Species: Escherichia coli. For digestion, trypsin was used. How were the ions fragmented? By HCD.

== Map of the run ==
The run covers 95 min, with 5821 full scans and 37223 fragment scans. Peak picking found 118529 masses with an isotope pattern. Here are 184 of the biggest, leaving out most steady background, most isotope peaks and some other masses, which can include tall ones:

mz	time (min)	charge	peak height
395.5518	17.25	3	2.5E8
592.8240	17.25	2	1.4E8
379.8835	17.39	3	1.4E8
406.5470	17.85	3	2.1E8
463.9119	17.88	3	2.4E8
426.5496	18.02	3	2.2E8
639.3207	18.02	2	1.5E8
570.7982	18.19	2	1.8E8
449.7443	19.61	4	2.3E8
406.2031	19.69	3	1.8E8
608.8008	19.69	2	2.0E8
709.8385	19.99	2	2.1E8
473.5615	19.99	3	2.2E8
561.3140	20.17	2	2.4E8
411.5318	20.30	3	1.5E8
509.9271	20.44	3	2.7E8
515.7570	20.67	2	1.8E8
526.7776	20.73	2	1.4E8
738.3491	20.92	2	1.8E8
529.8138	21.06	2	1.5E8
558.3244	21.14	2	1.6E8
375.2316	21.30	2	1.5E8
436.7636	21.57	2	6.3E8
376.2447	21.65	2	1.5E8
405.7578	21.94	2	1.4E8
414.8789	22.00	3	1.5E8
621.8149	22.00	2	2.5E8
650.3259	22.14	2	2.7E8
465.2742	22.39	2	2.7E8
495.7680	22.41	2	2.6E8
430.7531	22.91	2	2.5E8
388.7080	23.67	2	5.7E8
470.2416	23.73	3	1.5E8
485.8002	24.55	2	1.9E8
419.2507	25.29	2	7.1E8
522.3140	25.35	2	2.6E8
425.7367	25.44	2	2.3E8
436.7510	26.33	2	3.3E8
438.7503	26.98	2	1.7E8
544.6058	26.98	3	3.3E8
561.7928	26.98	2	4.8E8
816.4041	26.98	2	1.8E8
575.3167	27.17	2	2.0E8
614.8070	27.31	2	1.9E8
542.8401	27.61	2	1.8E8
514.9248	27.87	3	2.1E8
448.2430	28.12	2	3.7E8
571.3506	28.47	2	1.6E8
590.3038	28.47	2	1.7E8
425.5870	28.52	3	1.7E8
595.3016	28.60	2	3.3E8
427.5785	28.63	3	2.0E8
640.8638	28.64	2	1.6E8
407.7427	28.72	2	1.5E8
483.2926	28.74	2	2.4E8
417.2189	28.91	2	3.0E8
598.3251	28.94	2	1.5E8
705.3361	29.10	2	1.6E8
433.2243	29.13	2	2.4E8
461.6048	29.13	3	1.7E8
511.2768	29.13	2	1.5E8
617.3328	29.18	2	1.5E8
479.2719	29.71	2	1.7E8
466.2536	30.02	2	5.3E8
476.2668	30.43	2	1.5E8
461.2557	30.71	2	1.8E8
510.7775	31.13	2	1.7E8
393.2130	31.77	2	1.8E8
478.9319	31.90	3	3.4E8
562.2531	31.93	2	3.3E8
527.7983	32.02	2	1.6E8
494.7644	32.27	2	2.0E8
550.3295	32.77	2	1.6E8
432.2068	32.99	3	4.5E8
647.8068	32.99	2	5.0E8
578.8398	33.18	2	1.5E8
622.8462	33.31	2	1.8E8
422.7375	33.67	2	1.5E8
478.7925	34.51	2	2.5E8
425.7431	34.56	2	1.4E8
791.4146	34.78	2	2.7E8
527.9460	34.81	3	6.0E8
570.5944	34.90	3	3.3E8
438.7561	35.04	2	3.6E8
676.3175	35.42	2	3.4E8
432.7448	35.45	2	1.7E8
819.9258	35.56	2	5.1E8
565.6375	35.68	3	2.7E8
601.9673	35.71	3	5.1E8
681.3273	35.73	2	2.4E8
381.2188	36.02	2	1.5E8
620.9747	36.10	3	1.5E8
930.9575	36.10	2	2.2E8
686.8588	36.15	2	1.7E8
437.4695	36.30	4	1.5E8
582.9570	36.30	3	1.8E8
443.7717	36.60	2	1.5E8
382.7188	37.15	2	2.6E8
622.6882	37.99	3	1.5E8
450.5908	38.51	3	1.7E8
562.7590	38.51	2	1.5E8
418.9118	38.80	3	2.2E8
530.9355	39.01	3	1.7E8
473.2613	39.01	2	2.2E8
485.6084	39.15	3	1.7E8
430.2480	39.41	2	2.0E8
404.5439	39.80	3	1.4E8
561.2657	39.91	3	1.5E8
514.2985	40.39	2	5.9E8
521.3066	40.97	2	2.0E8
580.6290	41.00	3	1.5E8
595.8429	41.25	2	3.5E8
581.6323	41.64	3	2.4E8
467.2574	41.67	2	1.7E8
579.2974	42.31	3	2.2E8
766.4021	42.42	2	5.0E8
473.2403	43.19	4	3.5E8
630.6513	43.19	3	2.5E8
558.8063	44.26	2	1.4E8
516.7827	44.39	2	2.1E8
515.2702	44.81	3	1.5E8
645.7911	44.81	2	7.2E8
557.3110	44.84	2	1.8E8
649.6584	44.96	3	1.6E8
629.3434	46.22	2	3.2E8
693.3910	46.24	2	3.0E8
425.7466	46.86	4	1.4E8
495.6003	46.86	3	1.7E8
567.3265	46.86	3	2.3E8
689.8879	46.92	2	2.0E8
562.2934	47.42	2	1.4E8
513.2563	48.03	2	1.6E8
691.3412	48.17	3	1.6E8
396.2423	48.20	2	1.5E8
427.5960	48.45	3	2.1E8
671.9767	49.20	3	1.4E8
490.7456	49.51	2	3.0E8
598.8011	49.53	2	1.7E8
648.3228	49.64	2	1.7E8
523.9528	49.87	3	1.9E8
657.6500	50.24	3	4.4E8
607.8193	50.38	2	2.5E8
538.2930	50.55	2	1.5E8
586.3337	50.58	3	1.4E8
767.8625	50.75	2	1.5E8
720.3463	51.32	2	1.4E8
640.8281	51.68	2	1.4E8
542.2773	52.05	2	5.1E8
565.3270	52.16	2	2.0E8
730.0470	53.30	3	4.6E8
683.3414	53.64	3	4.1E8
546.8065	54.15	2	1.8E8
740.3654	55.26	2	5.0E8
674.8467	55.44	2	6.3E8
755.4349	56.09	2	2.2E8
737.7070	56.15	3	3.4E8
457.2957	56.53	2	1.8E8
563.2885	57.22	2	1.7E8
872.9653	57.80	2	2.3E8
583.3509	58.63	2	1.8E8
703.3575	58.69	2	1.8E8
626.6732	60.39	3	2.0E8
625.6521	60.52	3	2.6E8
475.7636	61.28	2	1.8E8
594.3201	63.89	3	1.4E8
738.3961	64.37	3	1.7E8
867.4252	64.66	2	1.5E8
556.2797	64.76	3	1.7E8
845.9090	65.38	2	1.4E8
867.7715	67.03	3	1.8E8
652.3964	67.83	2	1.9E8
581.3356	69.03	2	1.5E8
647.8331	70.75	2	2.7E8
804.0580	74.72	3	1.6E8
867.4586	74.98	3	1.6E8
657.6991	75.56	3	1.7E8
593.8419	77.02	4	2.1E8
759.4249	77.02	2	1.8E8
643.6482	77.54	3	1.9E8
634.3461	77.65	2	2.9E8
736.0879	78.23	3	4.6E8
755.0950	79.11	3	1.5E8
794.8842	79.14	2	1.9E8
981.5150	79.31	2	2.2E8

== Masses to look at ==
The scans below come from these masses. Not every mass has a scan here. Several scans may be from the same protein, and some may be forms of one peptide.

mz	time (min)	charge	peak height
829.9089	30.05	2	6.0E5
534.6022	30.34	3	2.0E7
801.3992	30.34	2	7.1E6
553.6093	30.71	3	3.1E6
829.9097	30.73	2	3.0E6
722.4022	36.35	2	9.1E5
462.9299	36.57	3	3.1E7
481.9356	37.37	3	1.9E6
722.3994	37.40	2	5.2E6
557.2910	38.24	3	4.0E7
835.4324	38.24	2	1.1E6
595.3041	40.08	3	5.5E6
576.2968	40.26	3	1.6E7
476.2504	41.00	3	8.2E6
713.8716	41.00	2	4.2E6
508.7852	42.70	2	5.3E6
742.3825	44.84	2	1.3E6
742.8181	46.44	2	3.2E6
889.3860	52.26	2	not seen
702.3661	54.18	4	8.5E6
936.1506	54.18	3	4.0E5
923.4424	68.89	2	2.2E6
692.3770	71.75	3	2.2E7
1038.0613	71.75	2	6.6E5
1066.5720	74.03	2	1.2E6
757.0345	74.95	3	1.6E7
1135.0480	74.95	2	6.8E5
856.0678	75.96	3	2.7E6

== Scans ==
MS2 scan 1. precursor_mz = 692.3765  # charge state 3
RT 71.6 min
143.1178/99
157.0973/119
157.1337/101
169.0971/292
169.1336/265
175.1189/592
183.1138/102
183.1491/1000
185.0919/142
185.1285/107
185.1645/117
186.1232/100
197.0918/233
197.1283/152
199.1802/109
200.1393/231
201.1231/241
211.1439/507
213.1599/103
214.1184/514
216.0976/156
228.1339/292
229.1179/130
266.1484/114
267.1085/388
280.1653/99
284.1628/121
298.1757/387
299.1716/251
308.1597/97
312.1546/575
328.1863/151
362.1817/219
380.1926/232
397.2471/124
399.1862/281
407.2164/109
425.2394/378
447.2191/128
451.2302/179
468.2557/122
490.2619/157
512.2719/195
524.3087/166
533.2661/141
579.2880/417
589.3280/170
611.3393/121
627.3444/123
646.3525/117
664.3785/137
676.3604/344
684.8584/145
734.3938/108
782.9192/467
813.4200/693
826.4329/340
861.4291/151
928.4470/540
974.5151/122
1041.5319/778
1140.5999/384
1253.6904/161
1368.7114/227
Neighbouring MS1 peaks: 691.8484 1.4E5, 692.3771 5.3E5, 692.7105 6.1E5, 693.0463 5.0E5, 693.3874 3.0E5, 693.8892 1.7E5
Candidate: VNPLSPVDLVIDHSVTVDR
Probability correct: 0.99
Lower-ranked matches: none found
Fragment annotation:
* 175.1189 = y_1
* 490.2619 = y_4
* 589.3280 = y_5
* 676.3604 = y_6
* 813.4200 = y_7
* 407.2164 = y_7++
* 928.4470 = y_8
* 1041.5319 = y_9
* 1140.5999 = y_10
* 1253.6904 = y_11
* 627.3444 = y_11++
* 1368.7114 = y_12
* 684.8584 = y_12++
* 734.3938 = y_13++
* 782.9192 = y_14++
* 826.4329 = y_15++
* 214.1184 = b_2
* 197.0918 = b_2-NH3
* 186.1232 = a_2
* 157.0973 = int SP-CO
* 169.1336 = int PV-CO
* 183.1138 = int LS-H2O
* 183.1491 = int PL-CO
* 185.0919 = int SP
* 185.1645 = int LV-CO
* 197.1283 = int PV
* 201.1231 = int LS
* 211.1439 = int PL
* 213.1599 = int LV
* 229.1179 = int DL
* 266.1484 = int SPV-H2O
* 280.1653 = int PLS-H2O
* 284.1628 = int SPV
* 298.1757 = int PLS
* 312.1546 = int PVD
* 328.1863 = int VDL
* 397.2471 = int LSPV
* 399.1862 = int SPVD
* 425.2394 = int PVDL
* 524.3087 = int PVDLV

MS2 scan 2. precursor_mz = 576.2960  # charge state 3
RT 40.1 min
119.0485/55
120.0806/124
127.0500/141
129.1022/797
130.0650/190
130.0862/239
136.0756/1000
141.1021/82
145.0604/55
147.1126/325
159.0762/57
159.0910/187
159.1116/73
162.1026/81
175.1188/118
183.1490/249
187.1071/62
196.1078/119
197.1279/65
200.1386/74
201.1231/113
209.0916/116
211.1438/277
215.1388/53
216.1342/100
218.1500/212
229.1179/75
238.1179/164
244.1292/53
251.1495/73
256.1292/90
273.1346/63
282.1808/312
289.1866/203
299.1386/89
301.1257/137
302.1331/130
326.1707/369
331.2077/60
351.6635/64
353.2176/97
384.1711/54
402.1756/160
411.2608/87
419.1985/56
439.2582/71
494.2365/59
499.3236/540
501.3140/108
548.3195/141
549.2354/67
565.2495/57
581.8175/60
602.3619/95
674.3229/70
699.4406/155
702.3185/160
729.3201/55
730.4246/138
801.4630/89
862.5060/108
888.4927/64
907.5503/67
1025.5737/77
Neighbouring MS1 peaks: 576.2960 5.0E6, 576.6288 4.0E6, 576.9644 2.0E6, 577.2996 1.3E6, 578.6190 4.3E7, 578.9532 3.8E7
Candidate: [+57.0215]-DKTYHYYSLPLAAK
Probability correct: 0.30
Lower-ranked matches: DKTYH[+57.0215]YYSLPLAAK 0.25; DK[+57.0215]TYHYYSLPLAAK 0.05
The site of the modification is ambiguous.
Fragment annotation for the leading candidate:
* 147.1126 = y_1
* 218.1500 = y_2
* 289.1866 = y_3
* 499.3236 = y_5
* 699.4406 = y_7
* 862.5060 = y_8
* 1025.5737 = y_9
* 581.8175 = y_10++
* 702.3185 = b_5
* 351.6635 = b_5++
* 129.1022 = y_1-H2O
* 130.0862 = y_1-NH3
* 200.1386 = y_2-H2O
* 201.1231 = y_2-NH3
* 549.2354 = b_8-H2O++
* 145.0604 = a_1
* 674.3229 = a_5
* 282.1808 = int PLA
* 353.2176 = int PLAA
* 402.1756 = int TYH
* 411.2608 = int SLPL
* 136.0756 = imm Y

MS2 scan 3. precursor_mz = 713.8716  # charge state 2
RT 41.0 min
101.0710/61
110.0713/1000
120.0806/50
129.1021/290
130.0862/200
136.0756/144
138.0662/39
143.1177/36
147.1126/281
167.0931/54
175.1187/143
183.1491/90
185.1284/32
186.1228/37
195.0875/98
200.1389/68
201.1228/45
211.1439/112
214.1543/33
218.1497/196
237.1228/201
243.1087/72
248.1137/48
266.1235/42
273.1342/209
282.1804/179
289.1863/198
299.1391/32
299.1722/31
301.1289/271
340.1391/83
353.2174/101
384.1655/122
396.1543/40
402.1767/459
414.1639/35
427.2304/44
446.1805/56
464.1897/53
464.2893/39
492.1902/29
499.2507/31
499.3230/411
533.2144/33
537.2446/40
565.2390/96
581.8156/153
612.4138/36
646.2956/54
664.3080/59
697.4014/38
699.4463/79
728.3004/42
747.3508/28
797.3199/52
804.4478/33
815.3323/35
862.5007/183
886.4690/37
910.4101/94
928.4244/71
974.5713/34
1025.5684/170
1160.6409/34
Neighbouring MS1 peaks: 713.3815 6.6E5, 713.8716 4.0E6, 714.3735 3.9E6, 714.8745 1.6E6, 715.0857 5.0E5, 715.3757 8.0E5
Candidate: TYHYYSLPLAAK
Probability correct: 0.99
Lower-ranked matches: none found
Fragment annotation:
* 147.1126 = y_1
* 218.1497 = y_2
* 289.1863 = y_3
* 499.3230 = y_5
* 699.4463 = y_7
* 862.5007 = y_8
* 1025.5684 = y_9
* 581.8156 = y_10++
* 402.1767 = b_3
* 565.2390 = b_4
* 728.3004 = b_5
* 815.3323 = b_6
* 928.4244 = b_7
* 129.1021 = y_1-H2O
* 130.0862 = y_1-NH3
* 200.1389 = y_2-H2O
* 201.1228 = y_2-NH3
* 384.1655 = b_3-H2O
* 797.3199 = b_6-H2O
* 910.4101 = b_7-H2O
* 237.1228 = a_2
* 537.2446 = a_4
* 183.1491 = int LP-CO
* 185.1284 = int LA
* 211.1439 = int LP
* 273.1342 = int YH-CO
* 282.1804 = int PLA
* 301.1289 = int YH
* 353.2174 = int PLAA
* 396.1543 = int YYS-H2O
* 414.1639 = int YYS
* 464.1897 = int YHY
* 110.0713 = imm H
* 136.0756 = imm Y

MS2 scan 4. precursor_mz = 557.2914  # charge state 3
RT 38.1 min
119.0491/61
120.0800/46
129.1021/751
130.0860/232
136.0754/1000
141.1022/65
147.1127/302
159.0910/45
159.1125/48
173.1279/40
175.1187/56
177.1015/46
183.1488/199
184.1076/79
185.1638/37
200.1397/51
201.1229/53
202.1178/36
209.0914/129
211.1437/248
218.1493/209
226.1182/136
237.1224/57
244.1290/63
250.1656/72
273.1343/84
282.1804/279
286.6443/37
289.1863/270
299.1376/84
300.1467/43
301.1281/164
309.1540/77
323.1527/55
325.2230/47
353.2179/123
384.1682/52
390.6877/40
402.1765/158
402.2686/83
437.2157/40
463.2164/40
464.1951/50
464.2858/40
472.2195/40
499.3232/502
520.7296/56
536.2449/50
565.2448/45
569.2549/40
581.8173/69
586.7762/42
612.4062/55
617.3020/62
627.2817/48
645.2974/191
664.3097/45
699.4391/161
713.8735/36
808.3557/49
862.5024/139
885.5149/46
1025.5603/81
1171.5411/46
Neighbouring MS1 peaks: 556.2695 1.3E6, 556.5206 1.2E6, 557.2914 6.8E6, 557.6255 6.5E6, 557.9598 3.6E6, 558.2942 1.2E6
Compared with scan 3, this peptide measures about 243.12 Da heavier. Shared peaks include scan 3's y_1, y_2, y_3, y_5, y_7, y_8, y_9 and y_10++. Moved by the same mass: scan 3's b_3 to 645.2974 (b_5 here), b_4 to 808.3557 (b_6 here), b_7 to 1171.5411 (b_9 here).
Candidate: DKTYHYYSLPLAAK
Probability correct: 0.99
Lower-ranked matches: none found
Fragment annotation:
* 147.1127 = y_1
* 218.1493 = y_2
* 289.1863 = y_3
* 402.2686 = y_4
* 499.3232 = y_5
* 250.1656 = y_5++
* 612.4062 = y_6
* 699.4391 = y_7
* 862.5024 = y_8
* 1025.5603 = y_9
* 581.8173 = y_10++
* 713.8735 = y_12++
* 244.1290 = b_2
* 645.2974 = b_5
* 323.1527 = b_5++
* 808.3557 = b_6
* 1171.5411 = b_9
* 129.1021 = y_1-H2O
* 130.0860 = y_1-NH3
* 200.1397 = y_2-H2O
* 201.1229 = y_2-NH3
* 226.1182 = b_2-H2O
* 627.2817 = b_5-H2O
* 520.7296 = b_8-H2O++
* 617.3020 = a_5
* 183.1488 = int LP-CO
* 211.1437 = int LP
* 273.1343 = int YH-CO
* 282.1804 = int PLA
* 301.1281 = int YH
* 353.2179 = int PLAA
* 384.1682 = int TYH-H2O
* 402.1765 = int TYH
* 464.1951 = int YHY
* 136.0754 = imm Y

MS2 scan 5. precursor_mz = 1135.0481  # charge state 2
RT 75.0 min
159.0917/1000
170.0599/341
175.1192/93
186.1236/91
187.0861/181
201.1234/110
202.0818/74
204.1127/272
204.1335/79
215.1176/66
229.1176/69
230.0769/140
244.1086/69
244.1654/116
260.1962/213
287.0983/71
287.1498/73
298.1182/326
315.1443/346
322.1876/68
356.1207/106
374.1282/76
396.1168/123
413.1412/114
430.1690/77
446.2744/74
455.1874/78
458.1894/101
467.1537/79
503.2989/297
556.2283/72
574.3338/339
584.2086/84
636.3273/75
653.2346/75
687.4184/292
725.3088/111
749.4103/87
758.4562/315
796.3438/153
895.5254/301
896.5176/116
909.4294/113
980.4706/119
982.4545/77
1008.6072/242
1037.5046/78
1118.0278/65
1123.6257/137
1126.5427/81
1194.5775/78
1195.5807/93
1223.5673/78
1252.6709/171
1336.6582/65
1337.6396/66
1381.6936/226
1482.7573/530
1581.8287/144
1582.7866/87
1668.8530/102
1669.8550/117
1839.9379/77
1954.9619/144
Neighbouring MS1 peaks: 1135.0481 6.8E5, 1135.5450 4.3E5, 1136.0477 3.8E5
Candidate: WQDGNSVTEEDIHALAGWLK
Probability correct: 0.99
Lower-ranked matches: none found
Fragment annotation:
* 260.1962 = y_2
* 446.2744 = y_3
* 503.2989 = y_4
* 574.3338 = y_5
* 687.4184 = y_6
* 758.4562 = y_7
* 895.5254 = y_8
* 1008.6072 = y_9
* 1123.6257 = y_10
* 1252.6709 = y_11
* 1381.6936 = y_12
* 1482.7573 = y_13
* 1581.8287 = y_14
* 1668.8530 = y_15
* 1839.9379 = y_17
* 1954.9619 = y_18
* 315.1443 = b_2
* 430.1690 = b_3
* 298.1182 = b_2-NH3
* 413.1412 = b_3-NH3
* 584.2086 = b_5-NH3
* 287.1498 = a_2
* 1126.5427 = parent-NH3++
* 201.1234 = int VT
* 202.0818 = int NS
* 229.1176 = int DI
* 244.1086 = int GW
* 287.0983 = int DGN
* 322.1876 = int IHA
* 374.1282 = int DGNS
* 159.0917 = imm W
* 1669.8550 = y_15 13C

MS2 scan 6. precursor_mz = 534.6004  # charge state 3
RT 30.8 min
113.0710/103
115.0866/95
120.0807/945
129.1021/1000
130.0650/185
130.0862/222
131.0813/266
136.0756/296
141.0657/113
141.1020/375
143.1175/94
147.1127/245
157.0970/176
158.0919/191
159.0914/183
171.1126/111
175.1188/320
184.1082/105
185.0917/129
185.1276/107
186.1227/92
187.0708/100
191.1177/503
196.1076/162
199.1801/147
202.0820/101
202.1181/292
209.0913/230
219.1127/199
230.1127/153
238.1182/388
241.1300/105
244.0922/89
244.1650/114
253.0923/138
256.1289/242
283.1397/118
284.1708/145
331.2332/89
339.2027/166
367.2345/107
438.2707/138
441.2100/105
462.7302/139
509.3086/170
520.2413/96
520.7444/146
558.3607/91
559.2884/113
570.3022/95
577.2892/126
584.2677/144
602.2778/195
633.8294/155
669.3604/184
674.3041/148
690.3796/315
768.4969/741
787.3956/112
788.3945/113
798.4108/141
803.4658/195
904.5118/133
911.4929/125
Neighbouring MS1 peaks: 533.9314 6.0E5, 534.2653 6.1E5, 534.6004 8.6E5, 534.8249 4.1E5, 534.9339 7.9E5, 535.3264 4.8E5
Candidate: AFAASNELEVNATHK
Probability correct: 0.99
Lower-ranked matches: none found
Fragment annotation:
* 147.1127 = y_1
* 284.1708 = y_2
* 570.3022 = y_5
* 669.3604 = y_6
* 798.4108 = y_7
* 911.4929 = y_8
* 219.1127 = b_2
* 129.1021 = y_1-H2O
* 130.0862 = y_1-NH3
* 184.1082 = y_3-H2O++
* 191.1177 = a_2
* 230.1127 = int AAS
* 120.0807 = imm F

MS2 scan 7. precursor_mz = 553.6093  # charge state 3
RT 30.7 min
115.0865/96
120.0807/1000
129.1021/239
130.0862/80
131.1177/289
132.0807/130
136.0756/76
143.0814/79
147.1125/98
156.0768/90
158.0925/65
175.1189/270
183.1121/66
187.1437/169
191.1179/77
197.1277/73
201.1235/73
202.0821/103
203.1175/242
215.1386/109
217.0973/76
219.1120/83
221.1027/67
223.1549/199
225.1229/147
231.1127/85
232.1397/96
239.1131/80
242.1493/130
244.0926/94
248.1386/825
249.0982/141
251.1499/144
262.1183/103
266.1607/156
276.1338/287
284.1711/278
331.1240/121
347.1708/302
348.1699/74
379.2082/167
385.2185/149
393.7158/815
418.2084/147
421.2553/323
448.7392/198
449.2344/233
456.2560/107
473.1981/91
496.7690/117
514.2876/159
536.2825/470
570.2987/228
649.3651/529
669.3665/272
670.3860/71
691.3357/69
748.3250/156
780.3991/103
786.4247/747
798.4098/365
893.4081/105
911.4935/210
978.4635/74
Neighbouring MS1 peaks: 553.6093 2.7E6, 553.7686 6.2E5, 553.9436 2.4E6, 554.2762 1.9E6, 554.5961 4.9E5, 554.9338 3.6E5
Relative to scan 6, the neutral mass is about 57.03 Da heavier. The peaks in common include that scan's y_1, y_2, y_5, y_6, y_7 and y_8. Moved by the same mass: that scan's b_2 to 276.1338.
Candidate: [+57.0215]-AFAASNELEVNATHK
Probability correct: 0.75
Lower-ranked matches: none found
Fragment annotation:
* 147.1125 = y_1
* 284.1711 = y_2
* 385.2185 = y_3
* 456.2560 = y_4
* 570.2987 = y_5
* 669.3665 = y_6
* 798.4098 = y_7
* 911.4935 = y_8
* 276.1338 = b_2
* 347.1708 = b_3
* 418.2084 = b_4
* 748.3250 = b_7
* 129.1021 = y_1-H2O
* 130.0862 = y_1-NH3
* 266.1607 = y_2-H2O
* 780.3991 = y_7-H2O
* 248.1386 = a_2
* 331.1240 = int SNE
* 120.0807 = imm F

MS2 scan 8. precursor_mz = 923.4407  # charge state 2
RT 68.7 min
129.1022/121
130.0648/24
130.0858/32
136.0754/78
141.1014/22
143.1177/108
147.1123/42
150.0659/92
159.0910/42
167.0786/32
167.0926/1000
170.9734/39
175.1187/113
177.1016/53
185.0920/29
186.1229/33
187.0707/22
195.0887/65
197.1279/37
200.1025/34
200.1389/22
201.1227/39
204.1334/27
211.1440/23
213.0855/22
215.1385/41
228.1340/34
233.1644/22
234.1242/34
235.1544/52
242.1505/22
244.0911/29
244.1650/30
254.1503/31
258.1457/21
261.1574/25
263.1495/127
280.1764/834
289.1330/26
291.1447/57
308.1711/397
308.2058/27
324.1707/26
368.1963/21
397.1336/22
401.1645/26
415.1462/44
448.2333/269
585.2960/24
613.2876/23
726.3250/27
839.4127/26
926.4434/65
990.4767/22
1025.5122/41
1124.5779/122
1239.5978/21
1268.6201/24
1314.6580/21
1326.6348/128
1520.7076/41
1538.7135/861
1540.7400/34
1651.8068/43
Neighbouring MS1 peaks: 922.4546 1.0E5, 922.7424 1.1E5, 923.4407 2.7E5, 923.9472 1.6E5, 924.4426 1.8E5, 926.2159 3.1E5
Candidate: [+57.0215]-HLPDSDVVSIYDAAMR
Probability correct: 0.65
Lower-ranked matches: H[+57.0215]LPDSDVVSIYDAAMR 0.25
The site of the modification is ambiguous.
Fragment annotation for the leading candidate:
* 175.1187 = y_1
* 448.2333 = y_4
* 726.3250 = y_6
* 839.4127 = y_7
* 926.4434 = y_8
* 1025.5122 = y_9
* 1124.5779 = y_10
* 1239.5978 = y_11
* 1326.6348 = y_12
* 1538.7135 = y_14
* 1651.8068 = y_15
* 195.0887 = b_1
* 308.1711 = b_2
* 1540.7400 = b_14
* 289.1330 = y_2-NH3
* 1520.7076 = y_14-H2O
* 167.0926 = a_1
* 280.1764 = a_2
* 185.0920 = int PD-CO
* 187.0707 = int DA
* 201.1227 = int SI
* 211.1440 = int LP
* 213.0855 = int PD
* 415.1462 = int PDSD
* 613.2876 = int PDSDVV
* 136.0754 = imm Y

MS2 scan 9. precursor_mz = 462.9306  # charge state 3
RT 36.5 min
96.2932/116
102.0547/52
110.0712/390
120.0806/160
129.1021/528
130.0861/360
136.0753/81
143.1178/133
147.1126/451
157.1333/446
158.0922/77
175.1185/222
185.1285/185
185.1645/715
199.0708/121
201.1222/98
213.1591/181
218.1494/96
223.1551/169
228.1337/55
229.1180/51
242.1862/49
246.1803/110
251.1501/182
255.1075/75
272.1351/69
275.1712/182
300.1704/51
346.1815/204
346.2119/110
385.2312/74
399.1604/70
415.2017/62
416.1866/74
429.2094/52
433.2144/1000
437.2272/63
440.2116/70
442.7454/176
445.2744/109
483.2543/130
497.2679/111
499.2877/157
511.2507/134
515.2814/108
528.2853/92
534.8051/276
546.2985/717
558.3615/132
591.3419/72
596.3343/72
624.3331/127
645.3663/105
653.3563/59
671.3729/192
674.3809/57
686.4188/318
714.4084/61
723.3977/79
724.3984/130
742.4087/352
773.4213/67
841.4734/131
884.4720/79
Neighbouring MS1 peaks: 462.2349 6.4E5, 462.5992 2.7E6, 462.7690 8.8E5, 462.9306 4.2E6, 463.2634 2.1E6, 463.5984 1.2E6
Candidate: KGDLTVGAVLSGNR
Probability correct: 0.99
Lower-ranked matches: none found
Fragment annotation:
* 175.1185 = y_1
* 346.1815 = y_3
* 433.2144 = y_4
* 546.2985 = y_5
* 645.3663 = y_6
* 773.4213 = y_8
* 515.2814 = b_5
* 671.3729 = b_7
* 742.4087 = b_8
* 841.4734 = b_9
* 158.0922 = y_1-NH3
* 272.1351 = y_2-NH3
* 415.2017 = y_4-H2O
* 416.1866 = y_4-NH3
* 528.2853 = y_5-H2O
* 534.8051 = y_11-H2O++
* 497.2679 = b_5-H2O
* 596.3343 = b_6-H2O
* 653.3563 = b_7-H2O
* 724.3984 = b_8-H2O
* 714.4084 = a_8
* 228.1337 = int VGA

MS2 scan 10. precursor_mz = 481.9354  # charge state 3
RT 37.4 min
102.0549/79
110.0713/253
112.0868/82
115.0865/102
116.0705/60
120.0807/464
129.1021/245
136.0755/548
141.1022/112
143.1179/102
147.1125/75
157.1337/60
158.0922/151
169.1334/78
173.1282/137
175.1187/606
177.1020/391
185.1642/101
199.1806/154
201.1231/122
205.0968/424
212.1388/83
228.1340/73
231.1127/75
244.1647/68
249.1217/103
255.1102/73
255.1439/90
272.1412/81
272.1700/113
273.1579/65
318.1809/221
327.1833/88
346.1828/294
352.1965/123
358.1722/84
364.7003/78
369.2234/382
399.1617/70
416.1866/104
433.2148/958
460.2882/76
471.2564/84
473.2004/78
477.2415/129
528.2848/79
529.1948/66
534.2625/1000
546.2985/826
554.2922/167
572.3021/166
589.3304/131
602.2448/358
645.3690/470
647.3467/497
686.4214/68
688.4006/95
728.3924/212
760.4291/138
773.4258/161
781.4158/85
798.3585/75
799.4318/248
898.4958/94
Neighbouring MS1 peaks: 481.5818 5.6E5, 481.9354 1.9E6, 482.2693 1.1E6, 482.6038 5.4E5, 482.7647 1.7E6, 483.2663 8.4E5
Candidate: [+57.0215]-KGDLTVGAVLSGNR
Probability correct: 0.35
Lower-ranked matches: KGD[+57.0215]LTVGAVLSGNR 0.35; K[+57.0215]GDLTVGAVLSGNR 0.05
The site of the modification is ambiguous.
Fragment annotation for the leading candidate:
* 175.1187 = y_1
* 346.1828 = y_3
* 433.2148 = y_4
* 546.2985 = y_5
* 645.3690 = y_6
* 773.4258 = y_8
* 358.1722 = b_3
* 471.2564 = b_4
* 572.3021 = b_5
* 728.3924 = b_7
* 364.7003 = b_7++
* 799.4318 = b_8
* 898.4958 = b_9
* 158.0922 = y_1-NH3
* 416.1866 = y_4-NH3
* 528.2848 = y_5-H2O
* 554.2922 = b_5-H2O
* 327.1833 = b_6-H2O++
* 781.4158 = b_8-H2O
* 228.1340 = int VGA
* 112.0868 = imm R-NH3

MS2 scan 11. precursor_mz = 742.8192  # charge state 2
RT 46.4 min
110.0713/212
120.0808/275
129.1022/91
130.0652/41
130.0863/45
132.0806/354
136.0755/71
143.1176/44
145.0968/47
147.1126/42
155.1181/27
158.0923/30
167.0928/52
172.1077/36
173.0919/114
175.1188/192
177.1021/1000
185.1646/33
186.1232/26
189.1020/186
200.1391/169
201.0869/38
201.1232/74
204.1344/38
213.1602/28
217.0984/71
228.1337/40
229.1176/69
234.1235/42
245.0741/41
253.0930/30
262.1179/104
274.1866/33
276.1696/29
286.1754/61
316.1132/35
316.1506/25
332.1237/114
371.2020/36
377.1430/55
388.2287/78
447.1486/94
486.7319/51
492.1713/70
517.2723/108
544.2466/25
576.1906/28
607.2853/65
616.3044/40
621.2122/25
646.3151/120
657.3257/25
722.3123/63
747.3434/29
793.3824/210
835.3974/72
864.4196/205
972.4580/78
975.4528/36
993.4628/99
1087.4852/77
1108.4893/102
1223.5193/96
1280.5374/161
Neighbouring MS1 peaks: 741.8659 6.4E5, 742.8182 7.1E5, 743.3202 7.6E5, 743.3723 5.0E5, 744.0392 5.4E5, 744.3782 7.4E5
Candidate: [+57.0215]-FGDDEAFEENVR
Probability correct: 0.85
Lower-ranked matches: none found
Fragment annotation:
* 175.1188 = y_1
* 274.1866 = y_2
* 388.2287 = y_3
* 517.2723 = y_4
* 646.3151 = y_5
* 793.3824 = y_6
* 864.4196 = y_7
* 993.4628 = y_8
* 1108.4893 = y_9
* 1223.5193 = y_10
* 1280.5374 = y_11
* 262.1179 = b_2
* 377.1430 = b_3
* 492.1713 = b_4
* 621.2122 = b_5
* 158.0923 = y_1-NH3
* 371.2020 = y_3-NH3
* 975.4528 = y_8-H2O
* 177.1021 = a_1
* 234.1235 = a_2
* 173.0919 = int EA-CO
* 201.0869 = int EA
* 245.0741 = int DE
* 316.1132 = int DEA
* 120.0808 = imm F

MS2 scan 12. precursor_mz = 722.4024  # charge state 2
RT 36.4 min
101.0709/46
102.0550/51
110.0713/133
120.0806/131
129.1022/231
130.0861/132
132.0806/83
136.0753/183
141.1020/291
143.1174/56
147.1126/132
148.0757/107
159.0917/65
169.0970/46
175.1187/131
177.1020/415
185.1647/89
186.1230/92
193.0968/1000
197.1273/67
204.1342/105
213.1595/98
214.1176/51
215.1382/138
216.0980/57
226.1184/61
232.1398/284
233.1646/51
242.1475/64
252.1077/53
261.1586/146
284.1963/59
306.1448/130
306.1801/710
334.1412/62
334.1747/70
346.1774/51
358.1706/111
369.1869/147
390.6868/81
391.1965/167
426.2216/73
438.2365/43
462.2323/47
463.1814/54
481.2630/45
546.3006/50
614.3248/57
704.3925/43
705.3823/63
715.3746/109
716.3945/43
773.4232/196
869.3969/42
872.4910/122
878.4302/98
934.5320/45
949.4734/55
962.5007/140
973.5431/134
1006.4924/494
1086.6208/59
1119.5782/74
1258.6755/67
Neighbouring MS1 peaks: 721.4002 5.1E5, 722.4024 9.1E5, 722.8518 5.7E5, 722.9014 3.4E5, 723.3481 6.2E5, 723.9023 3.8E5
Candidate: [+57.0215]-KGDLTVGAVLSGNR
Probability correct: 0.25
Lower-ranked matches: K[+57.0215]GDLTVGAVLSGNR 0.10
The site of the modification is ambiguous.
Fragment annotation for the leading candidate:
* 175.1187 = y_1
* 346.1774 = y_3
* 546.3006 = y_5
* 716.3945 = y_7
* 773.4232 = y_8
* 872.4910 = y_9
* 973.5431 = y_10
* 1086.6208 = y_11
* 1258.6755 = y_13
* 186.1230 = b_1
* 358.1706 = b_3
* 226.1184 = b_2-NH3

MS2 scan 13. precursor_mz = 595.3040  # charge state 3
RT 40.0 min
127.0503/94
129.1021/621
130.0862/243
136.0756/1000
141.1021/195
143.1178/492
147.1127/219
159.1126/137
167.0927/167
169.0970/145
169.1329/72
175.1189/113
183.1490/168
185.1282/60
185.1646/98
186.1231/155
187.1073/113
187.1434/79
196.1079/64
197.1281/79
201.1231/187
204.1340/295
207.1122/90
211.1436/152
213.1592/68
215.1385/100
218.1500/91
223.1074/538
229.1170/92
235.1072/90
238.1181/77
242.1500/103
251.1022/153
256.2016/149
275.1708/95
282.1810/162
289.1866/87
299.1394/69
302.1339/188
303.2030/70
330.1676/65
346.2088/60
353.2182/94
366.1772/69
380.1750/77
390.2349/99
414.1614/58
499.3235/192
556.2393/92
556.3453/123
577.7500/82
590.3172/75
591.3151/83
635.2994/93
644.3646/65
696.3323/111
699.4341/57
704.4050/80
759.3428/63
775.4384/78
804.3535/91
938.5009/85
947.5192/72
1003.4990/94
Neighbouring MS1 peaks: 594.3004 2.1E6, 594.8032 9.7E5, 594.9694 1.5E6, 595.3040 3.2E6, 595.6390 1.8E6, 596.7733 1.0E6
Candidate: DK[+114.0317]TYHYYSLPLAAK
Probability correct: 0.35
Lower-ranked matches: none found
Fragment annotation:
* 147.1127 = y_1
* 218.1500 = y_2
* 289.1866 = y_3
* 499.3235 = y_5
* 699.4341 = y_7
* 129.1021 = y_1-H2O
* 130.0862 = y_1-NH3
* 201.1231 = y_2-NH3
* 330.1676 = a_2
* 282.1810 = int PLA
* 353.2182 = int PLAA
* 136.0756 = imm Y

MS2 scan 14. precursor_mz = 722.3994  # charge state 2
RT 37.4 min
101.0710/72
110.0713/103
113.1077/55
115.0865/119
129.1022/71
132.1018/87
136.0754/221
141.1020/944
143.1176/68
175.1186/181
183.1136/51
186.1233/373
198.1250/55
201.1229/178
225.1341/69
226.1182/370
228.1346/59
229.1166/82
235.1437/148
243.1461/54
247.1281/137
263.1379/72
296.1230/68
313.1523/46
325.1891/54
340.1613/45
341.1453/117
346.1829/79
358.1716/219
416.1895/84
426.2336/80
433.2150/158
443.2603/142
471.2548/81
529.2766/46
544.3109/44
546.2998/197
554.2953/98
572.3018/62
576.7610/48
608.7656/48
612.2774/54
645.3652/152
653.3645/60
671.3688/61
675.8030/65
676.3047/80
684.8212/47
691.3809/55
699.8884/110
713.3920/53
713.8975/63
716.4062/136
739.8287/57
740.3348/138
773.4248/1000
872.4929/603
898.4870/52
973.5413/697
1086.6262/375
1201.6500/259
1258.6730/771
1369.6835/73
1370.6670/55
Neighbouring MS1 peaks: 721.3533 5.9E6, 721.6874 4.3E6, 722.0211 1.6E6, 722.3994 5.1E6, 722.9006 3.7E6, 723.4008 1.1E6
Relative to scan 9, this peptide measures about 57.01 Da heavier. The peaks in common include that scan's y_1, y_3, y_4, y_5, y_6 and y_8. Moved by the same mass: scan 9's b_5 to 572.3018.
Candidate: [+57.0215]-KGDLTVGAVLSGNR
Probability correct: 0.85
Lower-ranked matches: none found
Fragment annotation:
* 175.1186 = y_1
* 346.1829 = y_3
* 433.2150 = y_4
* 546.2998 = y_5
* 645.3652 = y_6
* 716.4062 = y_7
* 773.4248 = y_8
* 872.4929 = y_9
* 973.5413 = y_10
* 1086.6262 = y_11
* 1201.6500 = y_12
* 1258.6730 = y_13
* 186.1233 = b_1
* 243.1461 = b_2
* 358.1716 = b_3
* 471.2548 = b_4
* 572.3018 = b_5
* 671.3688 = b_6
* 416.1895 = y_4-NH3
* 529.2766 = y_5-NH3
* 225.1341 = b_2-H2O
* 226.1182 = b_2-NH3
* 340.1613 = b_3-H2O
* 341.1453 = b_3-NH3
* 554.2953 = b_5-H2O
* 653.3645 = b_6-H2O
* 443.2603 = a_4
* 544.3109 = a_5
* 713.3920 = parent-H2O++
* 183.1136 = int TV-H2O
* 201.1229 = int TV
* 228.1346 = int VGA
* 229.1166 = int DL
* 713.8975 = parent-H2O++ 13C

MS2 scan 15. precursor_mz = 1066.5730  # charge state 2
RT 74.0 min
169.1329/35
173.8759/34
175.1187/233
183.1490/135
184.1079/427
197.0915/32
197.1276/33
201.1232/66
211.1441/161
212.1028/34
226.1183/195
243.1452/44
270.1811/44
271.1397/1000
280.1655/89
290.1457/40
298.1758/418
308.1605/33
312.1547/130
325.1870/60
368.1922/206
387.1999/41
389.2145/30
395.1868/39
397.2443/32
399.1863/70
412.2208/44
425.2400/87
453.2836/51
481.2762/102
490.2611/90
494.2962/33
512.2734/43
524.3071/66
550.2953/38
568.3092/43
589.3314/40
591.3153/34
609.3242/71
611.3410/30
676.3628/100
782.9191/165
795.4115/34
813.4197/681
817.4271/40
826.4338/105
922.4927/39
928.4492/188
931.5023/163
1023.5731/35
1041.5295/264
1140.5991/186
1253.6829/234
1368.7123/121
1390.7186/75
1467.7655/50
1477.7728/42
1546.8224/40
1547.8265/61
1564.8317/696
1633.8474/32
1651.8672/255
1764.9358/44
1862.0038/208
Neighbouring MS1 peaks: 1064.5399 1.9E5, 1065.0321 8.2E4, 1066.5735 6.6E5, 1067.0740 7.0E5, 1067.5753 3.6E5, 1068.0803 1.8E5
Against scan 1, the neutral mass is about 57.02 Da heavier. Shared peaks include scan 1's y_7, y_8, y_9, y_10, y_11, y_12, y_14++ and y_15++. Shifted by that mass: that scan's b_2 to 271.1397.
Candidate: [+57.0215]-VNPLSPVDLVIDHSVTVDR
Probability correct: 0.70
Lower-ranked matches: none found
Fragment annotation:
* 175.1187 = y_1
* 290.1457 = y_2
* 389.2145 = y_3
* 490.2611 = y_4
* 589.3314 = y_5
* 676.3628 = y_6
* 813.4197 = y_7
* 928.4492 = y_8
* 1041.5295 = y_9
* 1140.5991 = y_10
* 1253.6829 = y_11
* 1368.7123 = y_12
* 1467.7655 = y_13
* 1564.8317 = y_14
* 782.9191 = y_14++
* 1651.8672 = y_15
* 826.4338 = y_15++
* 1764.9358 = y_16
* 1862.0038 = y_17
* 931.5023 = y_17++
* 271.1397 = b_2
* 368.1922 = b_3
* 481.2762 = b_4
* 568.3092 = b_5
* 795.4115 = y_7-H2O
* 1546.8224 = y_14-H2O
* 1633.8474 = y_15-H2O
* 817.4271 = y_15-H2O++
* 922.4927 = y_17-H2O++
* 550.2953 = b_5-H2O
* 243.1452 = a_2
* 453.2836 = a_4
* 169.1329 = int PV-CO
* 183.1490 = int PL-CO
* 184.1079 = int NP-CO
* 197.1276 = int PV
* 201.1232 = int LS
* 211.1441 = int PL
* 212.1028 = int NP
* 280.1655 = int PLS-H2O
* 298.1758 = int PLS
* 312.1547 = int PVD
* 325.1870 = int NPL
* 397.2443 = int LSPV
* 399.1863 = int SPVD
* 412.2208 = int NPLS
* 425.2400 = int PVDL
* 494.2962 = int PLSPV
* 524.3071 = int PVDLV
* 609.3242 = int PLSPVD
* 1547.8265 = y_14-H2O 13C

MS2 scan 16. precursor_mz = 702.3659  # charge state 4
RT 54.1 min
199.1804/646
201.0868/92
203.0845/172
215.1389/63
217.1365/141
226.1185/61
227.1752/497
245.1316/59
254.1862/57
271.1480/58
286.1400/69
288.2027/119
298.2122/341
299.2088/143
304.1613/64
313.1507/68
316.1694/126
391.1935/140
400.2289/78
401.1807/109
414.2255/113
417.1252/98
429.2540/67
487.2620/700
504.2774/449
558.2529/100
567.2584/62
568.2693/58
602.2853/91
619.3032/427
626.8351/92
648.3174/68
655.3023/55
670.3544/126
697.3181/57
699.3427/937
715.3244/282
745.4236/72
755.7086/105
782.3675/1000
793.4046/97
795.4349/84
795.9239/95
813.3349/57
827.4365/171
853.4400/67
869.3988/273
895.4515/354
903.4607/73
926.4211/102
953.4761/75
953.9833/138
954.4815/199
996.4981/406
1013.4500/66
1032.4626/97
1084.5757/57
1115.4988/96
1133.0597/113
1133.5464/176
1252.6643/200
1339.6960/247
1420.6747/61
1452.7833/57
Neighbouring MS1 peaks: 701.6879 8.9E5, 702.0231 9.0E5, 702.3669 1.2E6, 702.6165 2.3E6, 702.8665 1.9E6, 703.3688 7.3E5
Candidate: ILAMLGDSVTTDHISPAGSIKPDSPAGR
Probability correct: 0.99
Lower-ranked matches: none found
Fragment annotation:
* 400.2289 = y_4
* 487.2620 = y_5
* 602.2853 = y_6
* 699.3427 = y_7
* 827.4365 = y_8
* 414.2255 = y_8++
* 1084.5757 = y_11
* 1252.6643 = y_13
* 626.8351 = y_13++
* 1339.6960 = y_14
* 670.3544 = y_14++
* 1452.7833 = y_15
* 903.4607 = y_18++
* 953.9833 = y_19++
* 1133.0597 = y_23++
* 755.7086 = y_23+++
* 793.4046 = y_24+++
* 227.1752 = b_2
* 298.2122 = b_3
* 429.2540 = b_4
* 199.1804 = a_2
* 203.0845 = int AM
* 217.1365 = int ML-CO
* 226.1185 = int PAG
* 245.1316 = int ML
* 286.1400 = int LGD
* 313.1507 = int SPAG
* 316.1694 = int LAM
* 954.4815 = y_19++ 13C

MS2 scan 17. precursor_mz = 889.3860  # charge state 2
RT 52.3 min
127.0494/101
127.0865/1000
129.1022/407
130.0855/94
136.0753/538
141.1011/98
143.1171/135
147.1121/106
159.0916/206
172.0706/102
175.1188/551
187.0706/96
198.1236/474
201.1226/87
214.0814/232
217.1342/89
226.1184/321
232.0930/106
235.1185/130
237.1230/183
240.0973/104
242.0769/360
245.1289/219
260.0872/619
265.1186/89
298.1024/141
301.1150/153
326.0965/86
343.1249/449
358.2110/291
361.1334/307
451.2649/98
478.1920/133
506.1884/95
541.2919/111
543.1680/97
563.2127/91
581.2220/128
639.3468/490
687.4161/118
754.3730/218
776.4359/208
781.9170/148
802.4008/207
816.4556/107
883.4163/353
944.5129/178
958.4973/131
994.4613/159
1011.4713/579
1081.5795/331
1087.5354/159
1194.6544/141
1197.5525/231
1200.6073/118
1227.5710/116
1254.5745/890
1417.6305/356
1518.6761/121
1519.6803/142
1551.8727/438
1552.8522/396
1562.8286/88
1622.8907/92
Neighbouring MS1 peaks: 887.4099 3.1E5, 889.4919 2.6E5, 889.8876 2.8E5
Candidate: [+57.0215]-SDTYGWQEDSTYIR
Probability correct: 0.70
Lower-ranked matches: none found
Fragment annotation:
* 175.1188 = y_1
* 451.2649 = y_3
* 639.3468 = y_5
* 754.3730 = y_6
* 883.4163 = y_7
* 1011.4713 = y_8
* 1197.5525 = y_9
* 1254.5745 = y_10
* 1417.6305 = y_11
* 1518.6761 = y_12
* 260.0872 = b_2
* 361.1334 = b_3
* 581.2220 = b_5
* 242.0769 = b_2-H2O
* 343.1249 = b_3-H2O
* 506.1884 = b_4-H2O
* 563.2127 = b_5-H2O
* 232.0930 = a_2
* 237.1230 = int TY-CO
* 265.1186 = int TY
* 136.0753 = imm Y
* 159.0916 = imm W
* 1519.6803 = y_12 13C

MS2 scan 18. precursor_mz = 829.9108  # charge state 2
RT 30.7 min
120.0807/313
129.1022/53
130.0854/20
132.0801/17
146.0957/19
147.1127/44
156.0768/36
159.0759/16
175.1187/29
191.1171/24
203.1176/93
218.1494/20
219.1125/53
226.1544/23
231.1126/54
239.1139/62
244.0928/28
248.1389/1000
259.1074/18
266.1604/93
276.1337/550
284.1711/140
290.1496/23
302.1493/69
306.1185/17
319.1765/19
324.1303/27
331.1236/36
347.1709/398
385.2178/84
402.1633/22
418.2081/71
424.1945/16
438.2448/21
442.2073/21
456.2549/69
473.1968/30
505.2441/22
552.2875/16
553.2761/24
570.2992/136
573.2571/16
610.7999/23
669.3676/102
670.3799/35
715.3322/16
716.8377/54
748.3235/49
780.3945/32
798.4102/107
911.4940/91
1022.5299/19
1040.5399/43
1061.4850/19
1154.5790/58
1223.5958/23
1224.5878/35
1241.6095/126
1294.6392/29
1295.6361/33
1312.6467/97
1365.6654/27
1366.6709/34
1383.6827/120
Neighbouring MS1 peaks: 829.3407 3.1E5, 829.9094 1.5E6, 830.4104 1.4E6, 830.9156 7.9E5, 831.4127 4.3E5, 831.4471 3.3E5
Against scan 6, the neutral mass is about 57.03 Da heavier. Shared peaks include scan 6's y_1, y_2, y_5, y_6, y_7 and y_8. Moved by the same mass: that scan's b_2 to 276.1337.
Candidate: [+57.0215]-AFAASNELEVNATHK
Probability correct: 0.75
Lower-ranked matches: none found
Fragment annotation:
* 147.1127 = y_1
* 284.1711 = y_2
* 385.2178 = y_3
* 456.2549 = y_4
* 570.2992 = y_5
* 669.3676 = y_6
* 798.4102 = y_7
* 911.4940 = y_8
* 1040.5399 = y_9
* 1154.5790 = y_10
* 1241.6095 = y_11
* 1312.6467 = y_12
* 1383.6827 = y_13
* 276.1337 = b_2
* 347.1709 = b_3
* 418.2081 = b_4
* 505.2441 = b_5
* 748.3235 = b_7
* 129.1022 = y_1-H2O
* 130.0854 = y_1-NH3
* 266.1604 = y_2-H2O
* 438.2448 = y_4-H2O
* 552.2875 = y_5-H2O
* 553.2761 = y_5-NH3
* 780.3945 = y_7-H2O
* 1022.5299 = y_9-H2O
* 1223.5958 = y_11-H2O
* 1224.5878 = y_11-NH3
* 1294.6392 = y_12-H2O
* 1365.6654 = y_13-H2O
* 248.1389 = a_2
* 319.1765 = a_3
* 159.0759 = int AS
* 191.1171 = int FA-CO
* 219.1125 = int FA
* 239.1139 = int TH
* 244.0928 = int NE
* 290.1496 = int FAA
* 331.1236 = int SNE
* 402.1633 = int ASNE
* 424.1945 = int NATH
* 120.0807 = imm F
* 1295.6361 = y_12-H2O 13C
* 1366.6709 = y_13-H2O 13C

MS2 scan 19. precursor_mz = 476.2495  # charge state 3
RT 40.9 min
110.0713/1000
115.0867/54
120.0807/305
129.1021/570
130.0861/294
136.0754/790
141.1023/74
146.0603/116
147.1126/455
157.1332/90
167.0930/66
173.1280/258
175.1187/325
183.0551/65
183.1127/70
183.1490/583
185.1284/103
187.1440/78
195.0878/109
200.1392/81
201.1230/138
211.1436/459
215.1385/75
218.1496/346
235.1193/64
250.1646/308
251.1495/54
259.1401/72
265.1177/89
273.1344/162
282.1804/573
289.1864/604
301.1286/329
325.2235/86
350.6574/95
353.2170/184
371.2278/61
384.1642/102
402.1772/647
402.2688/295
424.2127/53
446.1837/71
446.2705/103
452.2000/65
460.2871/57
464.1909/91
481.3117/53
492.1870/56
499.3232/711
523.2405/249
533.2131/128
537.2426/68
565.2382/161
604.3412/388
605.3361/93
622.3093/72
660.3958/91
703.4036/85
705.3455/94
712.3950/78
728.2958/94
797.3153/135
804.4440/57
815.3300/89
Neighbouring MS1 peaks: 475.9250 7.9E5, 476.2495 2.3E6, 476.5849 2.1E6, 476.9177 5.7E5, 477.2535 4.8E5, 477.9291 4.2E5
Same neutral mass as scan 3, at another charge and at about the same time. Shared peaks include that scan's b_3, b_4, b_5, b_6, y_1, y_2, y_3 and y_5.
Candidate: TYHYYSLPLAAK
Probability correct: 0.99
Lower-ranked matches: none found
Fragment annotation:
* 147.1126 = y_1
* 218.1496 = y_2
* 289.1864 = y_3
* 402.2688 = y_4
* 499.3232 = y_5
* 250.1646 = y_5++
* 265.1177 = b_2
* 402.1772 = b_3
* 565.2382 = b_4
* 728.2958 = b_5
* 815.3300 = b_6
* 129.1021 = y_1-H2O
* 130.0861 = y_1-NH3
* 200.1392 = y_2-H2O
* 201.1230 = y_2-NH3
* 384.1642 = b_3-H2O
* 797.3153 = b_6-H2O
* 537.2426 = a_4
* 157.1332 = int LA-CO
* 183.1490 = int LP-CO
* 185.1284 = int LA
* 211.1436 = int LP
* 273.1344 = int YH-CO
* 282.1804 = int PLA
* 301.1286 = int YH
* 353.2170 = int PLAA
* 464.1909 = int YHY
* 110.0713 = imm H
* 136.0754 = imm Y

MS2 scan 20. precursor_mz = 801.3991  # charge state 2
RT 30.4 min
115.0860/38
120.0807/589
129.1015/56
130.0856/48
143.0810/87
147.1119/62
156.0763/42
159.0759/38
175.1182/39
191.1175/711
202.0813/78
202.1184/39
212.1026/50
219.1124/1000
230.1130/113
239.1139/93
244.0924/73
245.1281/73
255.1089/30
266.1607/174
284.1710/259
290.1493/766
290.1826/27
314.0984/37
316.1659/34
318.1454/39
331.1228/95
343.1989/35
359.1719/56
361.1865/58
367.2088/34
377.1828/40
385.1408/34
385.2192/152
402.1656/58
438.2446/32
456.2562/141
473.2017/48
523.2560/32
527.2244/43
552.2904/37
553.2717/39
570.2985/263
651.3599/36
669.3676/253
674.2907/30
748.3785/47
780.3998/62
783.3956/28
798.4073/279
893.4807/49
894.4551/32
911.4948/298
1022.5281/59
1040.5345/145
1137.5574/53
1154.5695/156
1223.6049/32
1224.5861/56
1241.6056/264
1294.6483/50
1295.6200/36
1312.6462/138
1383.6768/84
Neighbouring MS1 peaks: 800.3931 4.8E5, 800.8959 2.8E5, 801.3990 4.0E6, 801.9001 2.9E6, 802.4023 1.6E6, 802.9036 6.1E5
The same neutral mass as scan 6, in a different charge state and at about the same time. The peaks in common include that scan's b_2, y_1, y_2, y_5, y_6, y_7 and y_8.
Candidate: AFAASNELEVNATHK
Probability correct: 0.99
Lower-ranked matches: none found
Fragment annotation:
* 147.1119 = y_1
* 284.1710 = y_2
* 385.2192 = y_3
* 456.2562 = y_4
* 570.2985 = y_5
* 669.3676 = y_6
* 798.4073 = y_7
* 911.4948 = y_8
* 1040.5345 = y_9
* 1154.5695 = y_10
* 1241.6056 = y_11
* 1312.6462 = y_12
* 1383.6768 = y_13
* 219.1124 = b_2
* 290.1493 = b_3
* 361.1865 = b_4
* 129.1015 = y_1-H2O
* 130.0856 = y_1-NH3
* 266.1607 = y_2-H2O
* 367.2088 = y_3-H2O
* 438.2446 = y_4-H2O
* 552.2904 = y_5-H2O
* 553.2717 = y_5-NH3
* 651.3599 = y_6-H2O
* 780.3998 = y_7-H2O
* 893.4807 = y_8-H2O
* 1022.5281 = y_9-H2O
* 1137.5574 = y_10-NH3
* 1223.6049 = y_11-H2O
* 1224.5861 = y_11-NH3
* 1294.6483 = y_12-H2O
* 1295.6200 = y_12-NH3
* 191.1175 = a_2
* 115.0860 = int AA-CO
* 143.0810 = int AA
* 159.0759 = int AS
* 202.0813 = int SN
* 212.1026 = int AAS-H2O
* 230.1130 = int AAS
* 239.1139 = int TH
* 244.0924 = int NE
* 331.1228 = int SNE
* 377.1828 = int FAAS
* 120.0807 = imm F

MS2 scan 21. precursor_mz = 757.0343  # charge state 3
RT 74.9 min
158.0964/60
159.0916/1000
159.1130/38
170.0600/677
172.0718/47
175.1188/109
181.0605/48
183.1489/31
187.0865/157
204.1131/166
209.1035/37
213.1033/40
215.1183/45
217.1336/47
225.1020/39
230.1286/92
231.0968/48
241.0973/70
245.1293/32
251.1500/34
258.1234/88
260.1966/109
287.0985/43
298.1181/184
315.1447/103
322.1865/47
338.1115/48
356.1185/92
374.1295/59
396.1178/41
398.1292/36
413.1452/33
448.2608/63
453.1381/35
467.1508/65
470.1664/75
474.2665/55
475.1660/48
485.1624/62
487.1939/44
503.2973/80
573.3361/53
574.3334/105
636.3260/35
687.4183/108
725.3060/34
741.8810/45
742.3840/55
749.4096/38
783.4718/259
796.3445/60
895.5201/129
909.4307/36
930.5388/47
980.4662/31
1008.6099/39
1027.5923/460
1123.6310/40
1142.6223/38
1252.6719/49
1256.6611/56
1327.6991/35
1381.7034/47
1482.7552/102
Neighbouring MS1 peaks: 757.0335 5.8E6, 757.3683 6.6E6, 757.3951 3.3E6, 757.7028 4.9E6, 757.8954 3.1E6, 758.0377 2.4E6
The same neutral mass as scan 5, in a different charge state and at about the same time. Recurring here: that scan's y_5, y_6, y_8, y_9, y_10, y_11, y_12 and y_13.
Candidate: WQDGNSVTEEDIHALAGWLK
Probability correct: 0.99
Lower-ranked matches: none found
Fragment annotation:
* 260.1966 = y_2
* 503.2973 = y_4
* 574.3334 = y_5
* 687.4183 = y_6
* 895.5201 = y_8
* 448.2608 = y_8++
* 1008.6099 = y_9
* 1123.6310 = y_10
* 1252.6719 = y_11
* 1381.7034 = y_12
* 1482.7552 = y_13
* 741.8810 = y_13++
* 315.1447 = b_2
* 487.1939 = b_4
* 298.1181 = b_2-NH3
* 413.1452 = b_3-NH3
* 470.1664 = b_4-NH3
* 287.0985 = int DGN
* 322.1865 = int IHA
* 374.1295 = int DGNS
* 475.1660 = int TEED
* 159.0916 = imm W
* 742.3840 = y_13++ 13C

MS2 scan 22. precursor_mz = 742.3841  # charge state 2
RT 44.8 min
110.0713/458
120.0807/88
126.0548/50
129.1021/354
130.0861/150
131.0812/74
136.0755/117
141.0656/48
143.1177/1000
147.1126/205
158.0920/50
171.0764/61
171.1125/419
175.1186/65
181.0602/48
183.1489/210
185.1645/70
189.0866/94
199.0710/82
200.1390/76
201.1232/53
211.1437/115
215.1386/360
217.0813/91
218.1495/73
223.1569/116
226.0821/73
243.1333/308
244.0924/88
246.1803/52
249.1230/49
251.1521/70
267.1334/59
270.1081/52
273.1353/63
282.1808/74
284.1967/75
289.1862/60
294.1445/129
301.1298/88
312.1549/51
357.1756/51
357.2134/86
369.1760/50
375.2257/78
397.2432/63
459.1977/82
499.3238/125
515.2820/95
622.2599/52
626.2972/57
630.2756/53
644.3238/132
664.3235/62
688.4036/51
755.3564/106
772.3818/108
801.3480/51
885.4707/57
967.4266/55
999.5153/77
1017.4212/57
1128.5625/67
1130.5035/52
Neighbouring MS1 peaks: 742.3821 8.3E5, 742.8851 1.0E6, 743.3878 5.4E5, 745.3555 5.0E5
Candidate: [+57.0215]-TYHYYSLPLAAK
Probability correct: 0.45
Lower-ranked matches: TYH[+57.0215]YYSLPLAAK 0.25
The site of the modification is ambiguous.
Fragment annotation for the leading candidate:
* 147.1126 = y_1
* 218.1495 = y_2
* 289.1862 = y_3
* 499.3238 = y_5
* 459.1977 = b_3
* 622.2599 = b_4
* 129.1021 = y_1-H2O
* 130.0861 = y_1-NH3
* 200.1390 = y_2-H2O
* 201.1232 = y_2-NH3
* 967.4266 = b_7-H2O
* 131.0812 = a_1
* 294.1445 = a_2
* 282.1808 = int PLA
* 110.0713 = imm H
* 136.0755 = imm Y

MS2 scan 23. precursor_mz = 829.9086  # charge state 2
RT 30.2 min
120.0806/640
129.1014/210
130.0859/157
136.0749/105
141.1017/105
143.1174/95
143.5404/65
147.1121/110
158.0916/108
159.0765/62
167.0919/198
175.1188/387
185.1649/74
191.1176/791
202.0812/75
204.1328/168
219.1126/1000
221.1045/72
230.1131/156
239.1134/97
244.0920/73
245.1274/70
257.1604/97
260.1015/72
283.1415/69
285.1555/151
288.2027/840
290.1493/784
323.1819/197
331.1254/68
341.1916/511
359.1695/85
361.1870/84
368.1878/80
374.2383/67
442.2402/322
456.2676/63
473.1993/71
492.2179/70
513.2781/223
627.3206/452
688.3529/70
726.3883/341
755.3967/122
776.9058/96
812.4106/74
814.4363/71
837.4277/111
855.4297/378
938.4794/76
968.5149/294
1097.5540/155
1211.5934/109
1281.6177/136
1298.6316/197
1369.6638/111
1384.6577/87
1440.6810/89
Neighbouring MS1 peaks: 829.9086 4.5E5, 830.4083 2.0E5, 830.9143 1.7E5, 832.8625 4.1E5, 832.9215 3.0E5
Relative to scan 20, this peptide measures about 57.02 Da heavier. Recurring here: that scan's b_2, b_3, b_4 and y_1. Shifted by that mass: scan 20's y_2 to 341.1916, y_3 to 442.2402, y_4 to 513.2781, y_5 to 627.3206, y_6 to 726.3883.
Candidate: AFAASNELEVNATH[+57.0215]K
Probability correct: 0.75
Lower-ranked matches: none found
Fragment annotation:
* 147.1121 = y_1
* 341.1916 = y_2
* 442.2402 = y_3
* 513.2781 = y_4
* 627.3206 = y_5
* 726.3883 = y_6
* 855.4297 = y_7
* 968.5149 = y_8
* 1097.5540 = y_9
* 1211.5934 = y_10
* 1298.6316 = y_11
* 1369.6638 = y_12
* 219.1126 = b_2
* 290.1493 = b_3
* 361.1870 = b_4
* 129.1014 = y_1-H2O
* 130.0859 = y_1-NH3
* 323.1819 = y_2-H2O
* 837.4277 = y_7-H2O
* 1281.6177 = y_11-NH3
* 191.1176 = a_2
* 159.0765 = int AS
* 202.0812 = int SN
* 230.1131 = int AAS
* 244.0920 = int NE
* 285.1555 = int VNA
* 331.1254 = int SNE
* 120.0806 = imm F

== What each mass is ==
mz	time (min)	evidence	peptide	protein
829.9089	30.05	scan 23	AFAASNELEVNATH[+57.0215]K (uncertain)	acnA, if the peptide is right
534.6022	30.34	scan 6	AFAASNELEVNATHK	acnA
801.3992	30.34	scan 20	AFAASNELEVNATHK	acnA
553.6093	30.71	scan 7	[+57.0215]-AFAASNELEVNATHK (uncertain)	acnA, if the peptide is right
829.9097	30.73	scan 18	[+57.0215]-AFAASNELEVNATHK (uncertain)	acnA, if the peptide is right
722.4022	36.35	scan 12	[+57.0215]-KGDLTVGAVLSGNR (only a guess)	a variant or close relative of acnA, if the peptide is right
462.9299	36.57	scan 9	KGDLTVGAVLSGNR	a variant or close relative of acnA
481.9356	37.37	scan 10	[+57.0215]-KGDLTVGAVLSGNR (only a guess)	a variant or close relative of acnA, if the peptide is right
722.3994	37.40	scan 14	[+57.0215]-KGDLTVGAVLSGNR	a variant or close relative of acnA
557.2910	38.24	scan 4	DKTYHYYSLPLAAK	acnA
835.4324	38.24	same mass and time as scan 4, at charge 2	DKTYHYYSLPLAAK	acnA
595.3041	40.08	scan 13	DK[+114.0317]TYHYYSLPLAAK (only a guess)	acnA, if the peptide is right
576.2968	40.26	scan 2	[+57.0215]-DKTYHYYSLPLAAK (only a guess)	acnA, if the peptide is right
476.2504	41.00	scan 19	TYHYYSLPLAAK	acnA
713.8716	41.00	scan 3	TYHYYSLPLAAK	acnA
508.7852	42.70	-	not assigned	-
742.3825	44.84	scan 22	[+57.0215]-TYHYYSLPLAAK (only a guess)	acnA, if the peptide is right
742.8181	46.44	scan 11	[+57.0215]-FGDDEAFEENVR	acnA
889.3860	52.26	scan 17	[+57.0215]-SDTYGWQEDSTYIR (uncertain)	acnA, if the peptide is right
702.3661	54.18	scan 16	ILAMLGDSVTTDHISPAGSIKPDSPAGR	acnA
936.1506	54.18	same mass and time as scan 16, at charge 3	ILAMLGDSVTTDHISPAGSIKPDSPAGR	acnA
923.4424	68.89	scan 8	[+57.0215]-HLPDSDVVSIYDAAMR (site uncertain)	acnA
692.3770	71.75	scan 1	VNPLSPVDLVIDHSVTVDR	acnA
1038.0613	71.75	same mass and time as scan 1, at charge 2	VNPLSPVDLVIDHSVTVDR	acnA
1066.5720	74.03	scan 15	[+57.0215]-VNPLSPVDLVIDHSVTVDR (uncertain)	acnA, if the peptide is right
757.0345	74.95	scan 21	WQDGNSVTEEDIHALAGWLK	acnA
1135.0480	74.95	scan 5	WQDGNSVTEEDIHALAGWLK	acnA
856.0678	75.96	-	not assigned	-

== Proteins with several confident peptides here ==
- Scans 1, 3, 4, 5, 6, 8, 9, 11, 14, 16, 19, 20 and 21: 9 peptides of Aconitate hydratase A (acnA, P25516) or of its close relatives. Scans 2, 7, 10, 12, 13, 15, 17, 18, 22 and 23 may belong here too.